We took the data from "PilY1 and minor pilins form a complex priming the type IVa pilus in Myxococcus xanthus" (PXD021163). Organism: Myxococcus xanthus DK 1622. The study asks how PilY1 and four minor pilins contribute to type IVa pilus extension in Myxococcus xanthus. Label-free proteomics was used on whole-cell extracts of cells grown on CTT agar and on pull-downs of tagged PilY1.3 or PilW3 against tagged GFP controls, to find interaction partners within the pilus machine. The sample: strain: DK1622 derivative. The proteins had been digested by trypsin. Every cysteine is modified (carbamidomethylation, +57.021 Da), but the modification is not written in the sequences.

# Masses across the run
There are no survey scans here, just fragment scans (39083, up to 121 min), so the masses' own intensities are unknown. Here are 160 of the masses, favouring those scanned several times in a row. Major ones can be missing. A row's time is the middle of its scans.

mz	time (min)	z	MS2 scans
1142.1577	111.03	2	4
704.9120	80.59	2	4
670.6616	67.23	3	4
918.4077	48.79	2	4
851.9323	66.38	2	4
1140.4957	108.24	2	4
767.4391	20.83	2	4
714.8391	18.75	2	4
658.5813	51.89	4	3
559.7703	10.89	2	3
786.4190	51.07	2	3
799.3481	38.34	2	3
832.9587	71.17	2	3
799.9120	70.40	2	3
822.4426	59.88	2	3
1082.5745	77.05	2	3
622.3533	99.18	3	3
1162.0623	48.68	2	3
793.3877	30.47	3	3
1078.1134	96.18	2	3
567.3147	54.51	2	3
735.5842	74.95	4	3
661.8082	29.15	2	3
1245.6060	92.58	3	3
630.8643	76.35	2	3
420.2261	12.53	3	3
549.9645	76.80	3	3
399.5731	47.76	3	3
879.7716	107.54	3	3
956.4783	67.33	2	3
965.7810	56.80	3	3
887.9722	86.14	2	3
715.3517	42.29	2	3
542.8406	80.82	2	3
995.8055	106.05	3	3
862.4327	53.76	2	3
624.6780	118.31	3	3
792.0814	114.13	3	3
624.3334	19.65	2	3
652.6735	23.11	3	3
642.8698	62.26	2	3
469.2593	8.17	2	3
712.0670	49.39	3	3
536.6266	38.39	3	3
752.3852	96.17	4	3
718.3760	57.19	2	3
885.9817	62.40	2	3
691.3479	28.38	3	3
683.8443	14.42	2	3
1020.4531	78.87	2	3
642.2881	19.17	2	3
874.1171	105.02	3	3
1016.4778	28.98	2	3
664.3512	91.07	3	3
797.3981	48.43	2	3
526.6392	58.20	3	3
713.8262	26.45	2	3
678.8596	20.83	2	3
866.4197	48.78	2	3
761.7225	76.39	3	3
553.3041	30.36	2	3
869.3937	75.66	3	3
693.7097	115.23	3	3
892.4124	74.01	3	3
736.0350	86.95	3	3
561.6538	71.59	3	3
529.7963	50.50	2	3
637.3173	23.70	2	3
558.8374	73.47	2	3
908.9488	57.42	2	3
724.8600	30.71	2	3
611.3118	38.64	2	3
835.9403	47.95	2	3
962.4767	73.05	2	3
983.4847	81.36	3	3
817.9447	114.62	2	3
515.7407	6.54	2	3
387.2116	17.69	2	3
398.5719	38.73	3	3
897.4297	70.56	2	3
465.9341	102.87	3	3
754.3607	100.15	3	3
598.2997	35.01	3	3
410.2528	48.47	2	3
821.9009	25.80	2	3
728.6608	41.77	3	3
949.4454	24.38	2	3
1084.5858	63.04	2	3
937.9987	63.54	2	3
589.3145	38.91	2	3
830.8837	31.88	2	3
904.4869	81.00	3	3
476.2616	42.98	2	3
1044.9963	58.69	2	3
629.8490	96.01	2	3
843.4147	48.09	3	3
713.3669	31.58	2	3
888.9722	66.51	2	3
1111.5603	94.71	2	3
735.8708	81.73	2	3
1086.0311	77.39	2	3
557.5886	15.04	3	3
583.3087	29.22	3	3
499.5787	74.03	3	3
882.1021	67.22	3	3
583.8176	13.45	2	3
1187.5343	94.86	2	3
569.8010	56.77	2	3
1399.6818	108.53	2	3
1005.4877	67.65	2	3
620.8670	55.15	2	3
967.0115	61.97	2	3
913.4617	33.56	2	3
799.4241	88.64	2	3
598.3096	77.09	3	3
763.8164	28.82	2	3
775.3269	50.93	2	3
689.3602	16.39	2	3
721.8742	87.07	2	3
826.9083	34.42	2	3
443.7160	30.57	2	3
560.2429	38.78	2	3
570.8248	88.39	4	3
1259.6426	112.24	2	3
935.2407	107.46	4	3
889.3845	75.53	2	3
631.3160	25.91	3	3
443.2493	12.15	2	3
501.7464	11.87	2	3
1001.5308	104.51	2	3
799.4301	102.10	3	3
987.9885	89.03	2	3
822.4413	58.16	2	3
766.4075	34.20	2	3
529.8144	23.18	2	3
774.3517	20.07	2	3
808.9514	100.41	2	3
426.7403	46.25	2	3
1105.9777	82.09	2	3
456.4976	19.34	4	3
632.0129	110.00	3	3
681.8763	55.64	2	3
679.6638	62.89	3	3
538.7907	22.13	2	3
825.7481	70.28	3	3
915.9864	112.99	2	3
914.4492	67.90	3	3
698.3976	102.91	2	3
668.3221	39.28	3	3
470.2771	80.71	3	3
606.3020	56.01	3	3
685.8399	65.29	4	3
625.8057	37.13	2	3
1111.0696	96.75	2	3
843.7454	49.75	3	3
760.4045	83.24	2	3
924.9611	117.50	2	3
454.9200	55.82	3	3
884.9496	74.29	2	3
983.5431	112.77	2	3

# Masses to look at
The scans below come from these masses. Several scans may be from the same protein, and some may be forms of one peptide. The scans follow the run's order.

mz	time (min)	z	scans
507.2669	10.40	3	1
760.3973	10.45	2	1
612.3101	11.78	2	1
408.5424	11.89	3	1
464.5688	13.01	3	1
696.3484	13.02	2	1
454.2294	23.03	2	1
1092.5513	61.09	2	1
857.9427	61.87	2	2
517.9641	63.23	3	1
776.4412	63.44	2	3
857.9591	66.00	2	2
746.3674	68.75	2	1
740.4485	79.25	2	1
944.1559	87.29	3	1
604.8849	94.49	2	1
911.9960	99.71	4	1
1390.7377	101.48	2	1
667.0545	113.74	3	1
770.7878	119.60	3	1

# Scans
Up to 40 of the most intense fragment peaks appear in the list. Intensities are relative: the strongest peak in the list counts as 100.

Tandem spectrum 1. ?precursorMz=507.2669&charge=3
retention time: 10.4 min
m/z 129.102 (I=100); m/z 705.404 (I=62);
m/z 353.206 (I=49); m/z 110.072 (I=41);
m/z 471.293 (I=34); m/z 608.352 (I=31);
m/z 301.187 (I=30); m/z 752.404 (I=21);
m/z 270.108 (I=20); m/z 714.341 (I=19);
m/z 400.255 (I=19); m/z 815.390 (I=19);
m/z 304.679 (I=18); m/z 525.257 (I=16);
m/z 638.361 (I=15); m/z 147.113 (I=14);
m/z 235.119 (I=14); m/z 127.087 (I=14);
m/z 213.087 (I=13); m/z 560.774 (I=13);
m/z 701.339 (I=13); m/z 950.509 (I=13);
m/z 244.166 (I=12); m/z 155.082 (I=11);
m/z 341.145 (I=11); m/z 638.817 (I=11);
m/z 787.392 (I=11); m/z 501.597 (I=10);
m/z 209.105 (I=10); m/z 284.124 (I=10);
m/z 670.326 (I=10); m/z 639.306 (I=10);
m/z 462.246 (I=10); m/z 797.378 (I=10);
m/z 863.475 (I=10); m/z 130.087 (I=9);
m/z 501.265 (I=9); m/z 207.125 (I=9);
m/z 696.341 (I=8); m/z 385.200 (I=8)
Fragment assignments: 147.113 y1 +K, 244.166 y2 +P, 301.187 y3 +G, 400.255 y4 +V, 471.293 y5 +A, 608.352 y6 +H, 304.679 y6^2+, 705.404 y7 +P, 353.206 y7^2+, 863.475 y9 +GT, 950.509 y10 +S, 714.341 b8, 815.390 b9 +T, 525.257 b11^2+ +PH, 560.774 b12^2+ +A, 638.817 b14^2+ +VG, 129.102 y1-18, 130.087 y1-17, 639.306 b7-18, 797.378 b9-18, 787.392 a9, 501.265 parent-18^3+, 501.597 parent-17^3+, 127.087 int(GP-28), 155.082 int(GP), 207.125 int(PH-28), 209.105 int(HA), 213.087 int(PD), 235.119 int(PH), 270.108 int(GPD), 284.124 int(PDA), 341.145 int(GPDA), 462.246 int(PHAVG), 110.072 imm(H)
Putative peptide: KGPDATSGTPHAVGPK
Certainty: very high, 99%
Alternative assignments: none

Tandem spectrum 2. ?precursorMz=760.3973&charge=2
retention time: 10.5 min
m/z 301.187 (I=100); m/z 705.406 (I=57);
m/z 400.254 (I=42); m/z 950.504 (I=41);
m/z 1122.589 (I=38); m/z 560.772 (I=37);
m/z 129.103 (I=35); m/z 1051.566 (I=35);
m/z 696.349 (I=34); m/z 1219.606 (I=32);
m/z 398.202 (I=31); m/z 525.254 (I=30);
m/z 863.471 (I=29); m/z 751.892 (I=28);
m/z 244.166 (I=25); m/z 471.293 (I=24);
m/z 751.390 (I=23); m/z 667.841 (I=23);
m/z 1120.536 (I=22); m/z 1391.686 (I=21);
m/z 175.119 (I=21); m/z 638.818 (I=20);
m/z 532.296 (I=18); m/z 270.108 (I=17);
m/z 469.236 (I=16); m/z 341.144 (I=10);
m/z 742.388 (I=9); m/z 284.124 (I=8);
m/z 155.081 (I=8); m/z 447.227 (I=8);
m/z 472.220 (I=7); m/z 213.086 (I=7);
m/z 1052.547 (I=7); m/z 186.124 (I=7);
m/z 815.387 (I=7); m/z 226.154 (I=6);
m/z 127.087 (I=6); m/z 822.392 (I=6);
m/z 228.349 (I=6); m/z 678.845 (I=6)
The same neutral mass as scan 1, at another charge and at about the same time. Shared peaks include scan 1's b14^2+, y2, y3, y4, y5, y7, y9 and y10.
Fragment assignments: 244.166 y2 +PK, 301.187 y3 +G, 400.254 y4 +V, 471.293 y5 +A, 705.406 y7 +PH, 863.471 y9 +GT, 950.504 y10 +S, 1122.589 y12 +AT, 667.841 y14^2+ +PD, 1391.686 y15 +G, 696.349 y15^2+, 186.124 b2 +KG, 398.202 b4 +PD, 469.236 b5 +A, 815.387 b9, 525.254 b11^2+ +PH, 1120.536 b12 +A, 560.772 b12^2+, 1219.606 b13 +V, 638.818 b14^2+ +G, 129.103 y1-18, 226.154 y2-18, 751.390 parent-18^2+, 751.892 parent-17^2+, 127.087 int(GP-28), 155.081 int(GP), 213.086 int(PD), 270.108 int(GPD), 284.124 int(PDA), 341.144 int(GPDA)
Putative peptide: KGPDATSGTPHAVGPK
Certainty: very high, 99%
Alternative assignments: none

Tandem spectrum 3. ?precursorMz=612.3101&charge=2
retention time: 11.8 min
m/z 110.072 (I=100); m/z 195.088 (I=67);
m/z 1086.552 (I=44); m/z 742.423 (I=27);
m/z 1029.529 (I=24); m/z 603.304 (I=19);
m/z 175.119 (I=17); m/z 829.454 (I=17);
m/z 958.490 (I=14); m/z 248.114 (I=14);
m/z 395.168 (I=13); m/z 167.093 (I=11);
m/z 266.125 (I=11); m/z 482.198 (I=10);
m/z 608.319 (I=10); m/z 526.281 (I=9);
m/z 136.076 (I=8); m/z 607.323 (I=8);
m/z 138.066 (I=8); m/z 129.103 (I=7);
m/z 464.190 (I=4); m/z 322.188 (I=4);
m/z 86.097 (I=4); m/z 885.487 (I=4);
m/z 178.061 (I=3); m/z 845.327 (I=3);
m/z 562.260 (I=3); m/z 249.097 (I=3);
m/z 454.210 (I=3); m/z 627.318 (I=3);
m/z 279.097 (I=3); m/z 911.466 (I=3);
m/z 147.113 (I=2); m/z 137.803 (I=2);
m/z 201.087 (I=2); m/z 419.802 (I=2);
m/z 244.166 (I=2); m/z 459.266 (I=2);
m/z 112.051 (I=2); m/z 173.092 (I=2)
Fragment assignments: 175.119 y1 +R, 459.266 y5, 742.423 y8 +PSV, 829.454 y9 +S, 958.490 y10 +E, 1029.529 y11 +A, 1086.552 y12 +G, 195.088 b2 +HG, 266.125 b3 +A, 395.168 b4 +E, 482.198 b5 +S, 454.210 b10^2+, 248.114 b3-18, 464.190 b5-18, 167.093 a2, 603.304 parent-18^2+, 173.092 int(AE-28), 201.087 int(AE), 110.072 imm(H)
Putative peptide: HGAESPSVAAAAR
Certainty: very high, 99%
Alternative assignments: none

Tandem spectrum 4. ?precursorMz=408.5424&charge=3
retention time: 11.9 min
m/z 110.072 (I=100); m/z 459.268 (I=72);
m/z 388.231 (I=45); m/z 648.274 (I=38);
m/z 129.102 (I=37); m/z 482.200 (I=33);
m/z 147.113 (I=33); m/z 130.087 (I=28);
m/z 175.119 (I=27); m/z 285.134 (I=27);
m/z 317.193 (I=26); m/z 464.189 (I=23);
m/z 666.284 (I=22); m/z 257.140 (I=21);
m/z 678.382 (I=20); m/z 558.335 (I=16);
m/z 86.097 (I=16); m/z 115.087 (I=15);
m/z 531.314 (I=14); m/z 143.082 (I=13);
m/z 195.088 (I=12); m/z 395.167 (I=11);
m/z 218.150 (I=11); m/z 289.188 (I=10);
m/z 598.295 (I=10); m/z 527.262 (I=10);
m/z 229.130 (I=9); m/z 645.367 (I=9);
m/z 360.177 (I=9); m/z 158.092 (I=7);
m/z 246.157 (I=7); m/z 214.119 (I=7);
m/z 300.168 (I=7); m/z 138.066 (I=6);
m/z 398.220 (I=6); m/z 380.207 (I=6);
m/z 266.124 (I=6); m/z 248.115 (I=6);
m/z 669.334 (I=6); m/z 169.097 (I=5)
Same neutral mass as scan 3, in a different charge state and at about the same time. Shared peaks include that scan's b2, b3, b4, b5, y1 and y5.
Fragment assignments: 175.119 y1 +R, 246.157 y2 +A, 317.193 y3 +A, 388.231 y4 +A, 459.268 y5 +A, 558.335 y6 +V, 645.367 y7 +S, 195.088 b2 +HG, 266.124 b3 +A, 395.167 b4 +E, 482.200 b5 +S, 666.284 b7 +PS, 158.092 y1-17, 229.130 y2-17, 300.168 y3-17, 248.115 b3-18, 464.189 b5-18, 648.274 b7-18, 115.087 int(AA-28), 143.082 int(AA), 214.119 int(AAA), 110.072 imm(H)
Putative peptide: HGAESPSVAAAAR
Certainty: very high, 99%
Alternative assignments: none

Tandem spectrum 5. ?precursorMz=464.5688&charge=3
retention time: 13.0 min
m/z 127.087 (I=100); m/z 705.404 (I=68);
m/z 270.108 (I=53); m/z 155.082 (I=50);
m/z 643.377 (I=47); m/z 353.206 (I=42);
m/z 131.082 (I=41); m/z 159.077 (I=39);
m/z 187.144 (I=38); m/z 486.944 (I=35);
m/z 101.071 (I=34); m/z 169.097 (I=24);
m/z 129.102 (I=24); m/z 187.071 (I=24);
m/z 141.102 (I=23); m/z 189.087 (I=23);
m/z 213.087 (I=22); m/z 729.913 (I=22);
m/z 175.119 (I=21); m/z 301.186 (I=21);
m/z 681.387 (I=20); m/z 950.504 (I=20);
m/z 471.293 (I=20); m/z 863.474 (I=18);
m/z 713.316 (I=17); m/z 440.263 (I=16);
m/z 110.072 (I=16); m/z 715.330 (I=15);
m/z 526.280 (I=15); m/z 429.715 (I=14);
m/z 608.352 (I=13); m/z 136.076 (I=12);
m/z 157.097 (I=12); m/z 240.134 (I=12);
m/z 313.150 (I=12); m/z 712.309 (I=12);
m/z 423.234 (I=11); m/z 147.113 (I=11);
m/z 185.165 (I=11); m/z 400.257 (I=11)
Compared with scan 1, this peptide measures about 128.09 Da lighter. Shared peaks include that scan's y3, y4, y5, y6, y7, y7^2+, y9 and y10.
Fragment assignments: 147.113 y1 +K, 301.186 y3 +GP, 400.257 y4 +V, 471.293 y5 +A, 608.352 y6 +H, 705.404 y7 +P, 353.206 y7^2+, 863.474 y9 +GT, 950.504 y10 +S, 526.280 y11^2+ +T, 155.082 b2 +GP, 270.108 b3 +D, 129.102 y1-18, 423.234 y9-18^2+, 127.087 a2, 131.082 int(GT-28), 157.097 int(VG), 159.077 int(GT), 187.071 int(DA), 189.087 int(TS), 213.087 int(PD), 110.072 imm(H)
Putative peptide: GPDATSGTPHAVGPK
Certainty: very high, 99%
Alternative assignments: none

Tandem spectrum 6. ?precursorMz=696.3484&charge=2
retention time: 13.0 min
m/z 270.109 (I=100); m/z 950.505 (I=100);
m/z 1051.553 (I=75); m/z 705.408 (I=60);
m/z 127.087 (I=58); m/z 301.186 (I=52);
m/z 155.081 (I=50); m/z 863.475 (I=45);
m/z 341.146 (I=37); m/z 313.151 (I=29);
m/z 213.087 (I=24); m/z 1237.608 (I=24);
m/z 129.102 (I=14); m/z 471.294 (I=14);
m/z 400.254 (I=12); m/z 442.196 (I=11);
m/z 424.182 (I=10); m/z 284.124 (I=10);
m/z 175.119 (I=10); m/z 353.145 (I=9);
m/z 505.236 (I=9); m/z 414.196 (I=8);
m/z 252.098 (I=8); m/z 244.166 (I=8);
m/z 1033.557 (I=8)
Same neutral mass as scan 5, at another charge and at about the same time. The peaks in common include scan 5's b2, b3, y3, y4, y5, y7, y9 and y10.
Fragment assignments: 244.166 y2 +PK, 301.186 y3 +G, 400.254 y4 +V, 471.294 y5 +A, 705.408 y7 +PH, 863.475 y9 +GT, 950.505 y10 +S, 1051.553 y11 +T, 1237.608 y13 +DA, 155.081 b2 +GP, 270.109 b3 +D, 341.146 b4 +A, 442.196 b5 +T, 129.102 y1-18, 1033.557 y11-18, 252.098 b3-18, 424.182 b5-18, 127.087 a2, 313.151 a4, 414.196 a5, 213.087 int(PD), 284.124 int(PDA)
Putative peptide: GPDATSGTPHAVGPK
Certainty: very high, 99%
Alternative assignments: none

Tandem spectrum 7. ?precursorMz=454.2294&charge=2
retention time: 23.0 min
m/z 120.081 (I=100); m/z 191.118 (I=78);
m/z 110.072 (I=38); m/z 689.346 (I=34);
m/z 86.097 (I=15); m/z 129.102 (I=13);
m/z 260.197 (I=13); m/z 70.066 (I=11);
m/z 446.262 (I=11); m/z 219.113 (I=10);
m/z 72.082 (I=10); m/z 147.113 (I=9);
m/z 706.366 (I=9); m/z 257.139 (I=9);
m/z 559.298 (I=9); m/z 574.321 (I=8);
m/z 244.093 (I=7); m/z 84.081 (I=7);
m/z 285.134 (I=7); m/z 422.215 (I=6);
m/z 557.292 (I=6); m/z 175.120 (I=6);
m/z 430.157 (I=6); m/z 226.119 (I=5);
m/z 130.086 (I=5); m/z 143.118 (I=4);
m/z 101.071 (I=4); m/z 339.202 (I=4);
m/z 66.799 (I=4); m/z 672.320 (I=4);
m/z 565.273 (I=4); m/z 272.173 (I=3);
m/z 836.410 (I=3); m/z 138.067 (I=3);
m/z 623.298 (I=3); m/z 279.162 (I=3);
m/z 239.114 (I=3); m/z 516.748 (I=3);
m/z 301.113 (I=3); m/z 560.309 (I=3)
Fragment assignments: 147.113 y1 +K, 260.197 y2 +L, 446.262 y4 +GE, 574.321 y5 +Q, 689.346 y6 +N(+0.98), 836.410 y7 +F, 219.113 b2 +AF, 129.102 y1-18, 130.086 y1-17, 557.292 y5-17, 672.320 y6-17, 191.118 a2, 244.093 int(N(+0.98)Q), 301.113 int(N(+0.98)QG), 430.157 int(N(+0.98)QGE), 84.081 imm(K-17), 86.097 imm(L/I), 101.071 imm(Q), 120.081 imm(F)
Putative peptide: AFN(+0.98)QGELK
Certainty: very high, 99%
Alternative assignments: none

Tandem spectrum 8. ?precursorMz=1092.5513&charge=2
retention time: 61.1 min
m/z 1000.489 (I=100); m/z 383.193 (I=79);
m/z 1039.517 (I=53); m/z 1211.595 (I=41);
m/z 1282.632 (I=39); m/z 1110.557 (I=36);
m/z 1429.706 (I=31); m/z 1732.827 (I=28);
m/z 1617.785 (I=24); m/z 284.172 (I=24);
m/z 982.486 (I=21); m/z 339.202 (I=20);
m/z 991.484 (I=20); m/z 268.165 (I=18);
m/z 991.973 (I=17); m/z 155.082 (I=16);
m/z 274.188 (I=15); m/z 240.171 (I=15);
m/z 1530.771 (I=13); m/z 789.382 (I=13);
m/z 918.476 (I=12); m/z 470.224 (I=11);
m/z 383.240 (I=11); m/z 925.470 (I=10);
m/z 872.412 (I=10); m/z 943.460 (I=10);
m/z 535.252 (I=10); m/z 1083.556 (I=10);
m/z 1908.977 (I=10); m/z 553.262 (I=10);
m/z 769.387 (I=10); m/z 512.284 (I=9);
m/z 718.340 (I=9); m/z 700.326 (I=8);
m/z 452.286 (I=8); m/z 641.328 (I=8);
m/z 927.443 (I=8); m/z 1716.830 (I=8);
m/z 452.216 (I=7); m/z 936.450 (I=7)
Fragment assignments: 284.172 y2 +HK, 383.240 y3 +V, 512.284 y4 +E, 641.328 y5 +E, 769.387 y6 +Q, 925.470 y8 +GV, 982.486 y9 +G, 1039.517 y10 +G, 1110.557 y11 +A, 1211.595 y12 +T, 1282.632 y13 +A, 1429.706 y14 +F, 1530.771 y15 +T, 1617.785 y16 +S, 1732.827 y17 +D, 1000.489 y20^2+ +PGI, 339.202 b4, 452.286 b5 +I, 943.460 y19-17^2+, 991.484 y20-18^2+, 991.973 y20-17^2+, 1083.556 parent-18^2+, 155.082 int(PG), 268.165 int(LPG), 383.193 int(PGID), 470.224 int(PGIDS)
Putative peptide: ALPGIDSTFATAGGGVQEEVHK
Certainty: very high, 99%
Alternative assignments: none

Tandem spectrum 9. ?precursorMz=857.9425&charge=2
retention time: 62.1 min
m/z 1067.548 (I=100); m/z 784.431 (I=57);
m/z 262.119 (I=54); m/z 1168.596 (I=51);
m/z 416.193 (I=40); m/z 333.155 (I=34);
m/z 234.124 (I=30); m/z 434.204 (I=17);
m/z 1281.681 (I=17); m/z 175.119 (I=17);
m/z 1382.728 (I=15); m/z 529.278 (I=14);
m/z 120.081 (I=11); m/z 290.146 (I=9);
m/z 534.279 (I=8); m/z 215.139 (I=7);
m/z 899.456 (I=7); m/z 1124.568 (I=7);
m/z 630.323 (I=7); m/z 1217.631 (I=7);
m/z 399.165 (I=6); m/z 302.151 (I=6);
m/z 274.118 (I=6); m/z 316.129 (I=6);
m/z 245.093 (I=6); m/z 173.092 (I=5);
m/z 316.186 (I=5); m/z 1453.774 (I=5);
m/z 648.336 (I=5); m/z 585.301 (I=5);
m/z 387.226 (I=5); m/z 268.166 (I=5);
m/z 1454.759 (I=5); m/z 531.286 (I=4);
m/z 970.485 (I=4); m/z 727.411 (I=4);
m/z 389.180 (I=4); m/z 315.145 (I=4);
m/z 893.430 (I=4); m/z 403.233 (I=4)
Fragment assignments: 175.119 y1 +R, 290.146 y2 +D, 403.233 y3 +I, 531.286 y4 +Q, 727.411 y6 +PV, 784.431 y7 +G, 899.456 y8 +D, 1067.548 y10 +PA, 534.279 y10^2+, 1168.596 y11 +T, 1281.681 y12 +I, 1382.728 y13 +T, 1453.774 y14 +A, 262.119 b2 +NF, 333.155 b3 +A, 434.204 b4 +T, 648.336 b6 +IT, 245.093 b2-17, 315.145 b3-18, 316.129 b3-17, 416.193 b4-18, 529.278 b5-18, 630.323 b6-18, 234.124 a2, 173.092 int(AT), 215.139 int(TI), 316.186 int(TIT), 387.226 int(ATIT), 120.081 imm(F)
Putative peptide: NFATITPADGPVQIDR
Certainty: very high, 99%
Alternative assignments: none

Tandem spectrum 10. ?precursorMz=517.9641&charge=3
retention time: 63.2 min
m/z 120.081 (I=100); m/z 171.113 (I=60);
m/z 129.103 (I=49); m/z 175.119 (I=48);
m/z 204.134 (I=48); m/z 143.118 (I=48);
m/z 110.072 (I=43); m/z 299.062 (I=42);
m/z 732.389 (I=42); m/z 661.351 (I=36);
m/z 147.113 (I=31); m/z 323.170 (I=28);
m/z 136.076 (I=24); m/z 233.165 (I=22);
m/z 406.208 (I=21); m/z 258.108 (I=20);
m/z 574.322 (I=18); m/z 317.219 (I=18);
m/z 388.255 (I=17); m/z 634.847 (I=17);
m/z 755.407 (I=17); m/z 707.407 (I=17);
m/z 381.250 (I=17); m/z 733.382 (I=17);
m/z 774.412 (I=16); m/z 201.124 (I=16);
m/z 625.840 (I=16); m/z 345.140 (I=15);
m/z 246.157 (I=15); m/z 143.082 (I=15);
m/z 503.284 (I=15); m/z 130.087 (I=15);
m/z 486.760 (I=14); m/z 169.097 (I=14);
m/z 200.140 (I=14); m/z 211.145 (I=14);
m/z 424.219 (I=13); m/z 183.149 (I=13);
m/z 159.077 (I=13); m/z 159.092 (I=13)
Fragment assignments: 147.113 y1 +K, 204.134 y2 +G, 317.219 y3 +L, 388.255 y4 +A, 503.284 y5 +D, 574.322 y6 +A, 661.351 y7 +S, 732.389 y8 +A, 634.847 y13^2+, 171.113 b2 +VA, 381.250 b4 +LP, 707.407 b7 +PQT, 129.103 y1-18, 130.087 y1-17, 625.840 y13-18^2+, 143.118 a2, 159.077 int(AS), 183.149 int(LP-28), 211.145 int(LP), 258.108 int(ADA), 323.170 int(PPQ), 345.140 int(ASAD), 424.219 int(PPQT)
Putative peptide: VALPPQTLASADALGK
Certainty: very high, 99%
Alternative assignments: none

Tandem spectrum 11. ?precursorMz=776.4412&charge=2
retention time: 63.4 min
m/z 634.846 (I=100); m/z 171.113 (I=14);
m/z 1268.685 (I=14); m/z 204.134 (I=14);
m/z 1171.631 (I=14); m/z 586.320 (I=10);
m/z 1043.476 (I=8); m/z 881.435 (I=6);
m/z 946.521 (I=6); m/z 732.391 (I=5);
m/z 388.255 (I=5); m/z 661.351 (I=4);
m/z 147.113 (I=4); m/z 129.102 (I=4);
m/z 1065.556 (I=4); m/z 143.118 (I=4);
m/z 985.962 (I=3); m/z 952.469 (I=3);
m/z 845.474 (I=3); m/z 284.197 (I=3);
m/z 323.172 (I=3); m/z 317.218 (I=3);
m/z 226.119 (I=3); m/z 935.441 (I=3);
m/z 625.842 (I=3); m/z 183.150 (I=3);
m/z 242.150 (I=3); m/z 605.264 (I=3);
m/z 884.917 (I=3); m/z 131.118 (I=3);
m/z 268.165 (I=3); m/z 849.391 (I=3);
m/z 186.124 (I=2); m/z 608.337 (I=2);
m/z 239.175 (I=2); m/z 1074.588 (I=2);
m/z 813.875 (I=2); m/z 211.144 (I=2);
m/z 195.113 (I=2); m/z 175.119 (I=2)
Same neutral mass as scan 10, in a different charge state and at about the same time. Recurring here: that scan's b2, y1, y2, y3, y4, y7, y8 and y13^2+.
Fragment assignments: 147.113 y1 +K, 204.134 y2 +G, 317.218 y3 +L, 388.255 y4 +A, 661.351 y7 +SAD, 732.391 y8 +A, 845.474 y9 +L, 946.521 y10 +T, 1074.588 y11 +Q, 1171.631 y12 +P, 586.320 y12^2+, 1268.685 y13 +P, 634.846 y13^2+, 171.113 b2 +VA, 284.197 b3 +L, 129.102 y1-18, 186.124 y2-18, 625.842 y13-18^2+, 143.118 a2, 183.150 int(LP-28), 195.113 int(PP), 211.144 int(LP), 226.119 int(PQ), 242.150 int(ALG), 323.172 int(PPQ), 608.337 int(PPQTLA)
Putative peptide: VALPPQTLASADALGK
Certainty: very high, 99%
Alternative assignments: none

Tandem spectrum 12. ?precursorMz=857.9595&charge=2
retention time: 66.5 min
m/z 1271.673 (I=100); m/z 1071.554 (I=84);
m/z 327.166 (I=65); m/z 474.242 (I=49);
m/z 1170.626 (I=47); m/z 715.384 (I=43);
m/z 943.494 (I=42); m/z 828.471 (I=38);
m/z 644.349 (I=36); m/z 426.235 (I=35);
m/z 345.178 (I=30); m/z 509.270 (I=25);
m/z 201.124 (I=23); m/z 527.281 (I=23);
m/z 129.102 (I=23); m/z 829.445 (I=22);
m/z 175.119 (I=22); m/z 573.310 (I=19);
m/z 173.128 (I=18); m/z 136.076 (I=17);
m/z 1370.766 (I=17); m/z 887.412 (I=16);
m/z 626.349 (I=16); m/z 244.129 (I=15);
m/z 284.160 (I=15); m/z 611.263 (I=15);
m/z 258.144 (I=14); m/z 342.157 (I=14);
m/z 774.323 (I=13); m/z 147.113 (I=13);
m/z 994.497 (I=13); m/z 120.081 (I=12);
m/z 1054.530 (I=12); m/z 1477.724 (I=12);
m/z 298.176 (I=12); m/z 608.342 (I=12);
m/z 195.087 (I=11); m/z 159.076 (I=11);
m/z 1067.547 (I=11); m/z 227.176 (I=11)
Fragment assignments: 175.119 y1 +R, 474.242 y6, 573.310 y7 +V, 715.384 y9 +AA, 828.471 y10 +I, 943.494 y11 +D, 1170.626 y13 +VQ, 1271.673 y14 +T, 244.129 b3 +SGV, 345.178 b4 +T, 1071.554 b11, 327.166 b4-18, 426.235 b5-18, 527.281 b6-18, 626.349 b7-18, 1054.530 b11-17, 173.128 int(VT-28), 201.124 int(VT), 258.144 int(GVT)
Putative peptide: SGVTVTVQDIAAVGGGGAR
Certainty: very high, 99%
Alternative assignments: none

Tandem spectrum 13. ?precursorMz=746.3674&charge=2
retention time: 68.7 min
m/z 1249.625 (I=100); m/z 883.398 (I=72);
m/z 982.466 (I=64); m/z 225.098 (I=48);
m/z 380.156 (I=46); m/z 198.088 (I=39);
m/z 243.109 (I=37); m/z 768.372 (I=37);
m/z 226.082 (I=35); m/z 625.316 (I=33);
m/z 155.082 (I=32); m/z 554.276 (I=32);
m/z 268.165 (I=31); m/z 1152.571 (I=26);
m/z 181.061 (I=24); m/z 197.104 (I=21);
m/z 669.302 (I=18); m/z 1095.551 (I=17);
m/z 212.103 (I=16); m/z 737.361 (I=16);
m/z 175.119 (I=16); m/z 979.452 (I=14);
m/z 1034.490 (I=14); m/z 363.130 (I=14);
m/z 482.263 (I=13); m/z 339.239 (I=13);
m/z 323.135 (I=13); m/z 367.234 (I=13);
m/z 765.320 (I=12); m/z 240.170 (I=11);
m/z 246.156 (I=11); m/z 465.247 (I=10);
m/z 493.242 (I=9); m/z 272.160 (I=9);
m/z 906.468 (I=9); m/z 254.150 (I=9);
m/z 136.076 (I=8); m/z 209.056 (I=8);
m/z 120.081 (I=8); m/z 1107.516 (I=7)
Fragment assignments: 175.119 y1 +R, 554.276 y4 +MTF, 669.302 y5 +D, 768.372 y6 +V, 883.398 y7 +D, 982.466 y8 +V, 1095.551 y9 +L, 1152.571 y10 +G, 1249.625 y11 +P, 625.316 y11^2+, 243.109 b2 +QN, 225.098 b2-18, 226.082 b2-17, 323.135 b3-17, 380.156 b4-17, 493.242 b5-17, 737.361 parent-18^2+, 155.082 int(PG), 212.103 int(NP), 268.165 int(PGL), 367.234 int(PGLV), 482.263 int(PGLVD), 120.081 imm(F)
Putative peptide: QNPGLVDVDMTFR
Certainty: very high, 99%
Alternative assignments: none

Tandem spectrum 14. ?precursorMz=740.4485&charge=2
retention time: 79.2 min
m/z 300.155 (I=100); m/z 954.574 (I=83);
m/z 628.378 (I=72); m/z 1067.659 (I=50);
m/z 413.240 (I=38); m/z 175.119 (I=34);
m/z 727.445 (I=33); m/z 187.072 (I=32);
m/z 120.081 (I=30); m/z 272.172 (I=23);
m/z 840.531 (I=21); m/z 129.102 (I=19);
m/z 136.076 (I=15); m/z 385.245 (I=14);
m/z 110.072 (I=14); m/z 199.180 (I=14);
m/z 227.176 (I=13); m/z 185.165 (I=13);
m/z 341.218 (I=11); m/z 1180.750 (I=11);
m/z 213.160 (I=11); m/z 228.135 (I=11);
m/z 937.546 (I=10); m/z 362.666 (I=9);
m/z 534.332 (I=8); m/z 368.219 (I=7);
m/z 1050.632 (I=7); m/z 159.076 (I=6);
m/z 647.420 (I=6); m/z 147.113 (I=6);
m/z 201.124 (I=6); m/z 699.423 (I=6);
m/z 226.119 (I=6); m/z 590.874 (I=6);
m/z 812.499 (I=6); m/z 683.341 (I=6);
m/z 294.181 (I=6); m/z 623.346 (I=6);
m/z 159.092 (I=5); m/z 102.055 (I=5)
Fragment assignments: 175.119 y1 +R, 628.378 y5, 727.445 y6 +V, 840.531 y7 +L, 954.574 y8 +N, 1067.659 y9 +I, 534.332 y9^2+, 1180.750 y10 +L, 590.874 y10^2+, 647.420 y11^2+ +L, 187.072 b2 +GE, 300.155 b3 +L, 413.240 b4 +L, 937.546 y8-17, 1050.632 y9-17, 623.346 b6-17, 159.076 a2, 385.245 a4, 185.165 int(LV-28), 199.180 int(LL-28), 213.160 int(LV), 227.176 int(LL), 228.135 int(IN), 341.218 int(LIN), 102.055 imm(E)
Putative peptide: GELLINLVPLKDR
Certainty: very high, 99%
Alternative assignments: none

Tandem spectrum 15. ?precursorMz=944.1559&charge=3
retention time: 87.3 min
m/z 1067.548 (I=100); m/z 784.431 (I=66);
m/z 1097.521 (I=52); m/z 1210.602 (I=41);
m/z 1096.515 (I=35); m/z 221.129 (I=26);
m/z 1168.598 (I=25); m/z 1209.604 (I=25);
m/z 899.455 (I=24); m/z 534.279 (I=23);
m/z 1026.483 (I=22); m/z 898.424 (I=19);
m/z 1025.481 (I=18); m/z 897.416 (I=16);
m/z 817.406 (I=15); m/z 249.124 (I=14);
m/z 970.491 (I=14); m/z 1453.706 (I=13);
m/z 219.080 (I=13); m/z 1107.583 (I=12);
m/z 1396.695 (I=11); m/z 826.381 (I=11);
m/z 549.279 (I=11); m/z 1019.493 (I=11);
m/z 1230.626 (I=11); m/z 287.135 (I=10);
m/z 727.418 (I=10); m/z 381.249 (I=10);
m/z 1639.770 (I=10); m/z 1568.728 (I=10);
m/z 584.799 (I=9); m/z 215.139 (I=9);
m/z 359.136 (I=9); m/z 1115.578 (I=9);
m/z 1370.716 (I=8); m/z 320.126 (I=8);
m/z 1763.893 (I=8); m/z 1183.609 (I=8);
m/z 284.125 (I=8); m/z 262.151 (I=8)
Relative to scan 9, the neutral mass is about 1115.58 Da heavier. Shared peaks include that scan's y6, y7, y8, y10, y10^2+ and y11. Moved by the same mass: scan 9's b6 to 1763.893 (b16 here).
Fragment assignments: 727.418 y6, 784.431 y7 +G, 899.455 y8 +D, 970.491 y9 +A, 1067.548 y10 +P, 534.279 y10^2+, 1168.598 y11 +T, 584.799 y11^2+, 219.080 b2 +SM, 320.126 b3 +T, 1115.578 b10, 1230.626 b11 +N(+0.98), 1763.893 b16, 359.136 b4-18, 215.139 int(TI), 284.125 int(PAD), 287.135 int(TGQ)
Putative peptide: SMTGQLVELRN(+0.98)FATITPADGPVQIDR
Certainty: moderate, 70%
Alternative assignments: SMTGQLVELRNFATITPADGPVQIDR at M+1 [very low, 15%]
The extra dalton could be deamidation or an isotope peak.

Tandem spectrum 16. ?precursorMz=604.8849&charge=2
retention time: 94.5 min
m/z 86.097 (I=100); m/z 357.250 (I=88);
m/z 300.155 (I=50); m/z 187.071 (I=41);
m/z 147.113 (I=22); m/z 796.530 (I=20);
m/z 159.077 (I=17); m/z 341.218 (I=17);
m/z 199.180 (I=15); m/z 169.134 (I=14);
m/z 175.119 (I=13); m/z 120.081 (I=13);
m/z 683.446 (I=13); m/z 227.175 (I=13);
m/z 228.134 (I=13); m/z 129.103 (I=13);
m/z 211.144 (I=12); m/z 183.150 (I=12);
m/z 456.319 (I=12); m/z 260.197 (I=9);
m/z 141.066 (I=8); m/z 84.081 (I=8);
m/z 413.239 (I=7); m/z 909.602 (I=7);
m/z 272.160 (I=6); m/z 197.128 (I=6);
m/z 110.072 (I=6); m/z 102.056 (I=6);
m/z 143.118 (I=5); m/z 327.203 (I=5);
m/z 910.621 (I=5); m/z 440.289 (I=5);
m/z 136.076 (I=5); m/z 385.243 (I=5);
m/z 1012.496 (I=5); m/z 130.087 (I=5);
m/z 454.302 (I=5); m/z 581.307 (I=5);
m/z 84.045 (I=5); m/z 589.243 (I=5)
Against scan 14, the neutral mass is about 271.13 Da lighter. The peaks in common include that scan's b2, b3 and b4. Shifted by that mass: scan 14's y5 to 357.250 (y3 here), y6 to 456.319 (y4 here), y8 to 683.446 (y6 here), y9 to 796.530 (y7 here).
Fragment assignments: 147.113 y1 +K, 260.197 y2 +L, 357.250 y3 +P, 456.319 y4 +V, 683.446 y6 +NL, 796.530 y7 +I, 187.071 b2 +GE, 300.155 b3 +L, 413.239 b4 +L, 129.103 y1-18, 130.087 y1-17, 159.077 a2, 272.160 a3, 385.243 a4, 169.134 int(VP-28), 183.150 int(PL-28), 197.128 int(VP), 199.180 int(LL-28), 211.144 int(PL), 227.175 int(LL), 228.134 int(IN), 327.203 int(NLV), 341.218 int(LIN), 440.289 int(INLV), 454.302 int(LLIN), 84.045 imm(E-18), 84.081 imm(K-17), 86.097 imm(L/I), 102.056 imm(E)
Putative peptide: GELLINLVPLK
Certainty: very high, 99%
Alternative assignments: none

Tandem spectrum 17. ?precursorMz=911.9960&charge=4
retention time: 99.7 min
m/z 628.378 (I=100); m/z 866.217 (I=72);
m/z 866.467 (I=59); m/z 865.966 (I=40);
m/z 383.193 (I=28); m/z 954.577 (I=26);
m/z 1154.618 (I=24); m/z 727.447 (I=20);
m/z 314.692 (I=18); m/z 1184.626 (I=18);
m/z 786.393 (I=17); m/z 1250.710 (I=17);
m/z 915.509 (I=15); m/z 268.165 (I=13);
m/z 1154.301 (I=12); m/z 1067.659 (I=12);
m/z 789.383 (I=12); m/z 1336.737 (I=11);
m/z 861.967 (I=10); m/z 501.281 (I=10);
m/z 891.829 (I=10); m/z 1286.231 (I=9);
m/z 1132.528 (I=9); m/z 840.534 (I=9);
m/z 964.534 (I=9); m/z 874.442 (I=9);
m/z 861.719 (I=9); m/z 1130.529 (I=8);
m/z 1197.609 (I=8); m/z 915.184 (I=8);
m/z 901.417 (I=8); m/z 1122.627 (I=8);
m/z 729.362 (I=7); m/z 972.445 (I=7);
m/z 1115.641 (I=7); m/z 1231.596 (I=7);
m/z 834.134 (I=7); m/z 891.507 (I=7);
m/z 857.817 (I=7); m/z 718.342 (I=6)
Relative to scan 14, the neutral mass is about 2165.07 Da heavier. Shared peaks include that scan's y5, y6, y7, y8 and y9.
Fragment assignments: 628.378 y5, 314.692 y5^2+, 727.447 y6 +V, 840.534 y7 +L, 954.577 y8 +N, 1067.659 y9 +I, 1115.641 y19^2+, 1250.710 y23^2+, 834.134 y23^3+, 1286.231 y24^2+ +A, 857.817 y24^3+, 1336.737 y25^2+ +T, 891.507 y25^3+, 915.184 y26^3+ +A, 1154.301 y33^3+, 865.966 y33^4+, 268.165 int(LPG), 383.193 int(PGID), 866.217 y33^4+ isotope, 866.467 y33^4+ 2nd isotope
Putative peptide: ALPGIDSTFATAGGGVQEEVHKGELLINLVPLKDR
Certainty: high, 90%
Alternative assignments: none

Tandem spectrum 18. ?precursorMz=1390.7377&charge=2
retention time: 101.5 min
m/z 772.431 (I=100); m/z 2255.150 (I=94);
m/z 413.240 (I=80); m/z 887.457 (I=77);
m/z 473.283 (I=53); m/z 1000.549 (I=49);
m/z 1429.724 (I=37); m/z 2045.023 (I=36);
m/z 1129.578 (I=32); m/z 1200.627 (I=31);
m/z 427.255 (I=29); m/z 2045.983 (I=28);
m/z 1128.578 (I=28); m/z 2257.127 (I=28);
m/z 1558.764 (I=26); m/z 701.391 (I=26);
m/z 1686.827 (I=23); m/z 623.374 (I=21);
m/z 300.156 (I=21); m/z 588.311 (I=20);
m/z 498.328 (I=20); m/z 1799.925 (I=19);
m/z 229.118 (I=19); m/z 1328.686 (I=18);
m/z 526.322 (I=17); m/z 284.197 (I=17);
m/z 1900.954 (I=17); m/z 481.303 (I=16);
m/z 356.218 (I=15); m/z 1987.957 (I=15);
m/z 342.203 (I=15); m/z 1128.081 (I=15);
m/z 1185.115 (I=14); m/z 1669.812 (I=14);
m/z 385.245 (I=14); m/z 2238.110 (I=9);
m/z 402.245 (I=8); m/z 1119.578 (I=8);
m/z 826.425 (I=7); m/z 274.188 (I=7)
Fragment assignments: 274.188 y2 +VR, 402.245 y3 +Q, 473.283 y4 +A, 588.311 y5 +D, 701.391 y6 +L, 772.431 y7 +A, 887.457 y8 +D, 1000.549 y9 +L, 1129.578 y10 +E, 1200.627 y11 +A, 1328.686 y12 +Q, 1429.724 y13 +T, 1558.764 y14 +E, 1686.827 y15 +Q, 1799.925 y16 +L, 1900.954 y17 +T, 2045.023 y19 +GS, 2255.150 y21 +PI, 1128.081 y21^2+, 284.197 b3 +LAV, 413.240 b4 +E, 526.322 b5 +L, 623.374 b6 +P, 1669.812 y15-17, 2238.110 y21-17, 1119.578 y21-17^2+, 385.245 a4, 498.328 a5, 229.118 int(VE), 300.156 int(AVE), 342.203 int(VEL), 1128.578 y21^2+ isotope
Putative peptide: LAVELPIGSTLQETQAELDALDAQVR
Certainty: very high, 99%
Alternative assignments: none

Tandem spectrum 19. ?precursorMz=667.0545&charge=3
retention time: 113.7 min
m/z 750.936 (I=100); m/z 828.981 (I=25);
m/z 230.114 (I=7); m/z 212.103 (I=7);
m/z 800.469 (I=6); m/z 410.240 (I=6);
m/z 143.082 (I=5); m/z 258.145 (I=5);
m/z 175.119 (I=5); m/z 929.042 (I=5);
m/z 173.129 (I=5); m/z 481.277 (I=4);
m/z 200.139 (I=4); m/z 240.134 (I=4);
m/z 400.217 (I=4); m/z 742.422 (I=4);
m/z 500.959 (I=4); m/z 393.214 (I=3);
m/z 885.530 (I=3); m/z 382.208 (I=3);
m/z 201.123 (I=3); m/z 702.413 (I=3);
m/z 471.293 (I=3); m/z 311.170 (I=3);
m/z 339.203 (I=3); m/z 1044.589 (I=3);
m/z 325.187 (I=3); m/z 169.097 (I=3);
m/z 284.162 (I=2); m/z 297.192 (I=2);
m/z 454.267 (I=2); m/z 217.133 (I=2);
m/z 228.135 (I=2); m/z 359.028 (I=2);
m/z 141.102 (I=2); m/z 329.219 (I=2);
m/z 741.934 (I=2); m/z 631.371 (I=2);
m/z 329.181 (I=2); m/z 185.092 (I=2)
Fragment assignments: 175.119 y1 +R, 631.371 y12^2+, 702.413 y14^2+ +AA, 750.936 y15^2+ +P, 800.469 y16^2+ +V, 828.981 y17^2+ +G, 885.530 y18^2+ +L, 929.042 y19^2+ +S, 143.082 b2 +AA, 230.114 b3 +S, 400.217 b5 +LG, 1044.589 y10-17, 741.934 y15-18^2+, 742.422 y15-17^2+, 212.103 b3-18, 325.187 b4-18, 382.208 b5-18, 481.277 b6-18, 141.102 int(PA-28), 169.097 int(PA), 173.129 int(SL-28), 201.123 int(SL), 240.134 int(PAA), 258.145 int(SLG), 329.181 int(ASLG), 339.203 int(VPAA)
Putative peptide: AASLGVPAASLGATLRAFLGR
Certainty: high, 90%
Alternative assignments: none

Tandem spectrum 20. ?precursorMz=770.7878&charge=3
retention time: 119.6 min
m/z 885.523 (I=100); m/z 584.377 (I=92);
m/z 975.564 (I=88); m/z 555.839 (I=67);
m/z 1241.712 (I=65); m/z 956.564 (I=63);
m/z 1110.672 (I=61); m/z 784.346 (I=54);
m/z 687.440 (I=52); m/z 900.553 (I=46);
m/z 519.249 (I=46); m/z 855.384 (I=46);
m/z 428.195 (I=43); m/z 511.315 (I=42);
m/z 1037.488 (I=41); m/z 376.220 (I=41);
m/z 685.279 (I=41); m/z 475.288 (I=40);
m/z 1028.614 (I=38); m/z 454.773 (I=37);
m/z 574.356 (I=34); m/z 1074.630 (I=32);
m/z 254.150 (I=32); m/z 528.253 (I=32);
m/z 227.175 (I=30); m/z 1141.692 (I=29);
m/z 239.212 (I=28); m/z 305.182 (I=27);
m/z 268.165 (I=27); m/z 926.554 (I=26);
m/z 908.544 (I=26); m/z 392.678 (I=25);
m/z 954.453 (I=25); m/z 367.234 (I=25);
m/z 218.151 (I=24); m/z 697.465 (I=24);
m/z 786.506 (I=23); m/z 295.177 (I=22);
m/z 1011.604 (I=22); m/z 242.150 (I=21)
Fragment assignments: 218.151 y2 +AK, 584.377 y6, 697.465 y7 +I, 885.523 y9 +GM, 956.564 y10 +A, 926.554 b8, 1110.672 b10 +IA, 555.839 b10^2+, 1241.712 b11 +M, 908.544 b8-18, 454.773 b8-18^2+, 511.315 b9-18^2+, 242.150 int(IAG), 268.165 int(PVA), 367.234 int(PVAV)
Putative peptide: LRPILMTTIAMIAGMIPVAVAK
Certainty: high, 90%
Alternative assignments: none

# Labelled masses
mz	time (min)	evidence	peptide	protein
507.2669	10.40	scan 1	KGPDATSGTPHAVGPK	RND transporter, hydrophobe/amphiphile efflux-1 (HAE1) family (Q1D847)
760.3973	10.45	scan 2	KGPDATSGTPHAVGPK	RND transporter, hydrophobe/amphiphile efflux-1 (HAE1) family (Q1D847)
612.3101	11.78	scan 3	HGAESPSVAAAAR	RND transporter, hydrophobe/amphiphile efflux-1 (HAE1) family (Q1D847)
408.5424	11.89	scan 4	HGAESPSVAAAAR	RND transporter, hydrophobe/amphiphile efflux-1 (HAE1) family (Q1D847)
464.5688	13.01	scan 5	GPDATSGTPHAVGPK	RND transporter, hydrophobe/amphiphile efflux-1 (HAE1) family (Q1D847)
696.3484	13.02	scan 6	GPDATSGTPHAVGPK	RND transporter, hydrophobe/amphiphile efflux-1 (HAE1) family (Q1D847)
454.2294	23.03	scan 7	AFN(+0.98)QGELK	RND transporter, hydrophobe/amphiphile efflux-1 (HAE1) family (Q1D847)
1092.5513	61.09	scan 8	ALPGIDSTFATAGGGVQEEVHK	RND transporter, hydrophobe/amphiphile efflux-1 (HAE1) family (Q1D847)
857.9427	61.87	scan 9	NFATITPADGPVQIDR	RND transporter, hydrophobe/amphiphile efflux-1 (HAE1) family (Q1D847)
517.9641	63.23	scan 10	VALPPQTLASADALGK	RND transporter, hydrophobe/amphiphile efflux-1 (HAE1) family (Q1D847)
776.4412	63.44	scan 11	VALPPQTLASADALGK	RND transporter, hydrophobe/amphiphile efflux-1 (HAE1) family (Q1D847)
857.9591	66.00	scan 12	SGVTVTVQDIAAVGGGGAR	RND transporter, hydrophobe/amphiphile efflux-1 (HAE1) family (Q1D847)
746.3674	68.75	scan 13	QNPGLVDVDMTFR	RND transporter, hydrophobe/amphiphile efflux-1 (HAE1) family (Q1D847)
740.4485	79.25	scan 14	GELLINLVPLKDR	RND transporter, hydrophobe/amphiphile efflux-1 (HAE1) family (Q1D847)
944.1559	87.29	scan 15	SMTGQLVELRN(+0.98)FATITPADGPVQIDR (uncertain)	RND transporter, hydrophobe/amphiphile efflux-1 (HAE1) family (Q1D847)
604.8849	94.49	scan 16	GELLINLVPLK	RND transporter, hydrophobe/amphiphile efflux-1 (HAE1) family (Q1D847)
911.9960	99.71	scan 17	ALPGIDSTFATAGGGVQEEVHKGELLINLVPLKDR	RND transporter, hydrophobe/amphiphile efflux-1 (HAE1) family (Q1D847)
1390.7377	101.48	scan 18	LAVELPIGSTLQETQAELDALDAQVR	RND transporter, hydrophobe/amphiphile efflux-1 (HAE1) family (Q1D847)
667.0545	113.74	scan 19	AASLGVPAASLGATLRAFLGR	RND transporter, hydrophobe/amphiphile efflux-1 (HAE1) family (Q1D847)
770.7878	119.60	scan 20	LRPILMTTIAMIAGMIPVAVAK	RND transporter, hydrophobe/amphiphile efflux-1 (HAE1) family (Q1D847)

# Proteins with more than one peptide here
- Scans 1, 2, 3, 4, 5, 6, 7, 8, 9, 10, 11, 12, 13, 14, 15, 16, 17, 18, 19 and 20: 16 peptides of RND transporter, hydrophobe/amphiphile efflux-1 (HAE1) family (MXAN_2967, Q1D847). These scans cover residues 557-625, 636-654, 683-695, 710-730, 747-762, 767-792, 946-967 and 1014-1042 of its 1046 residues.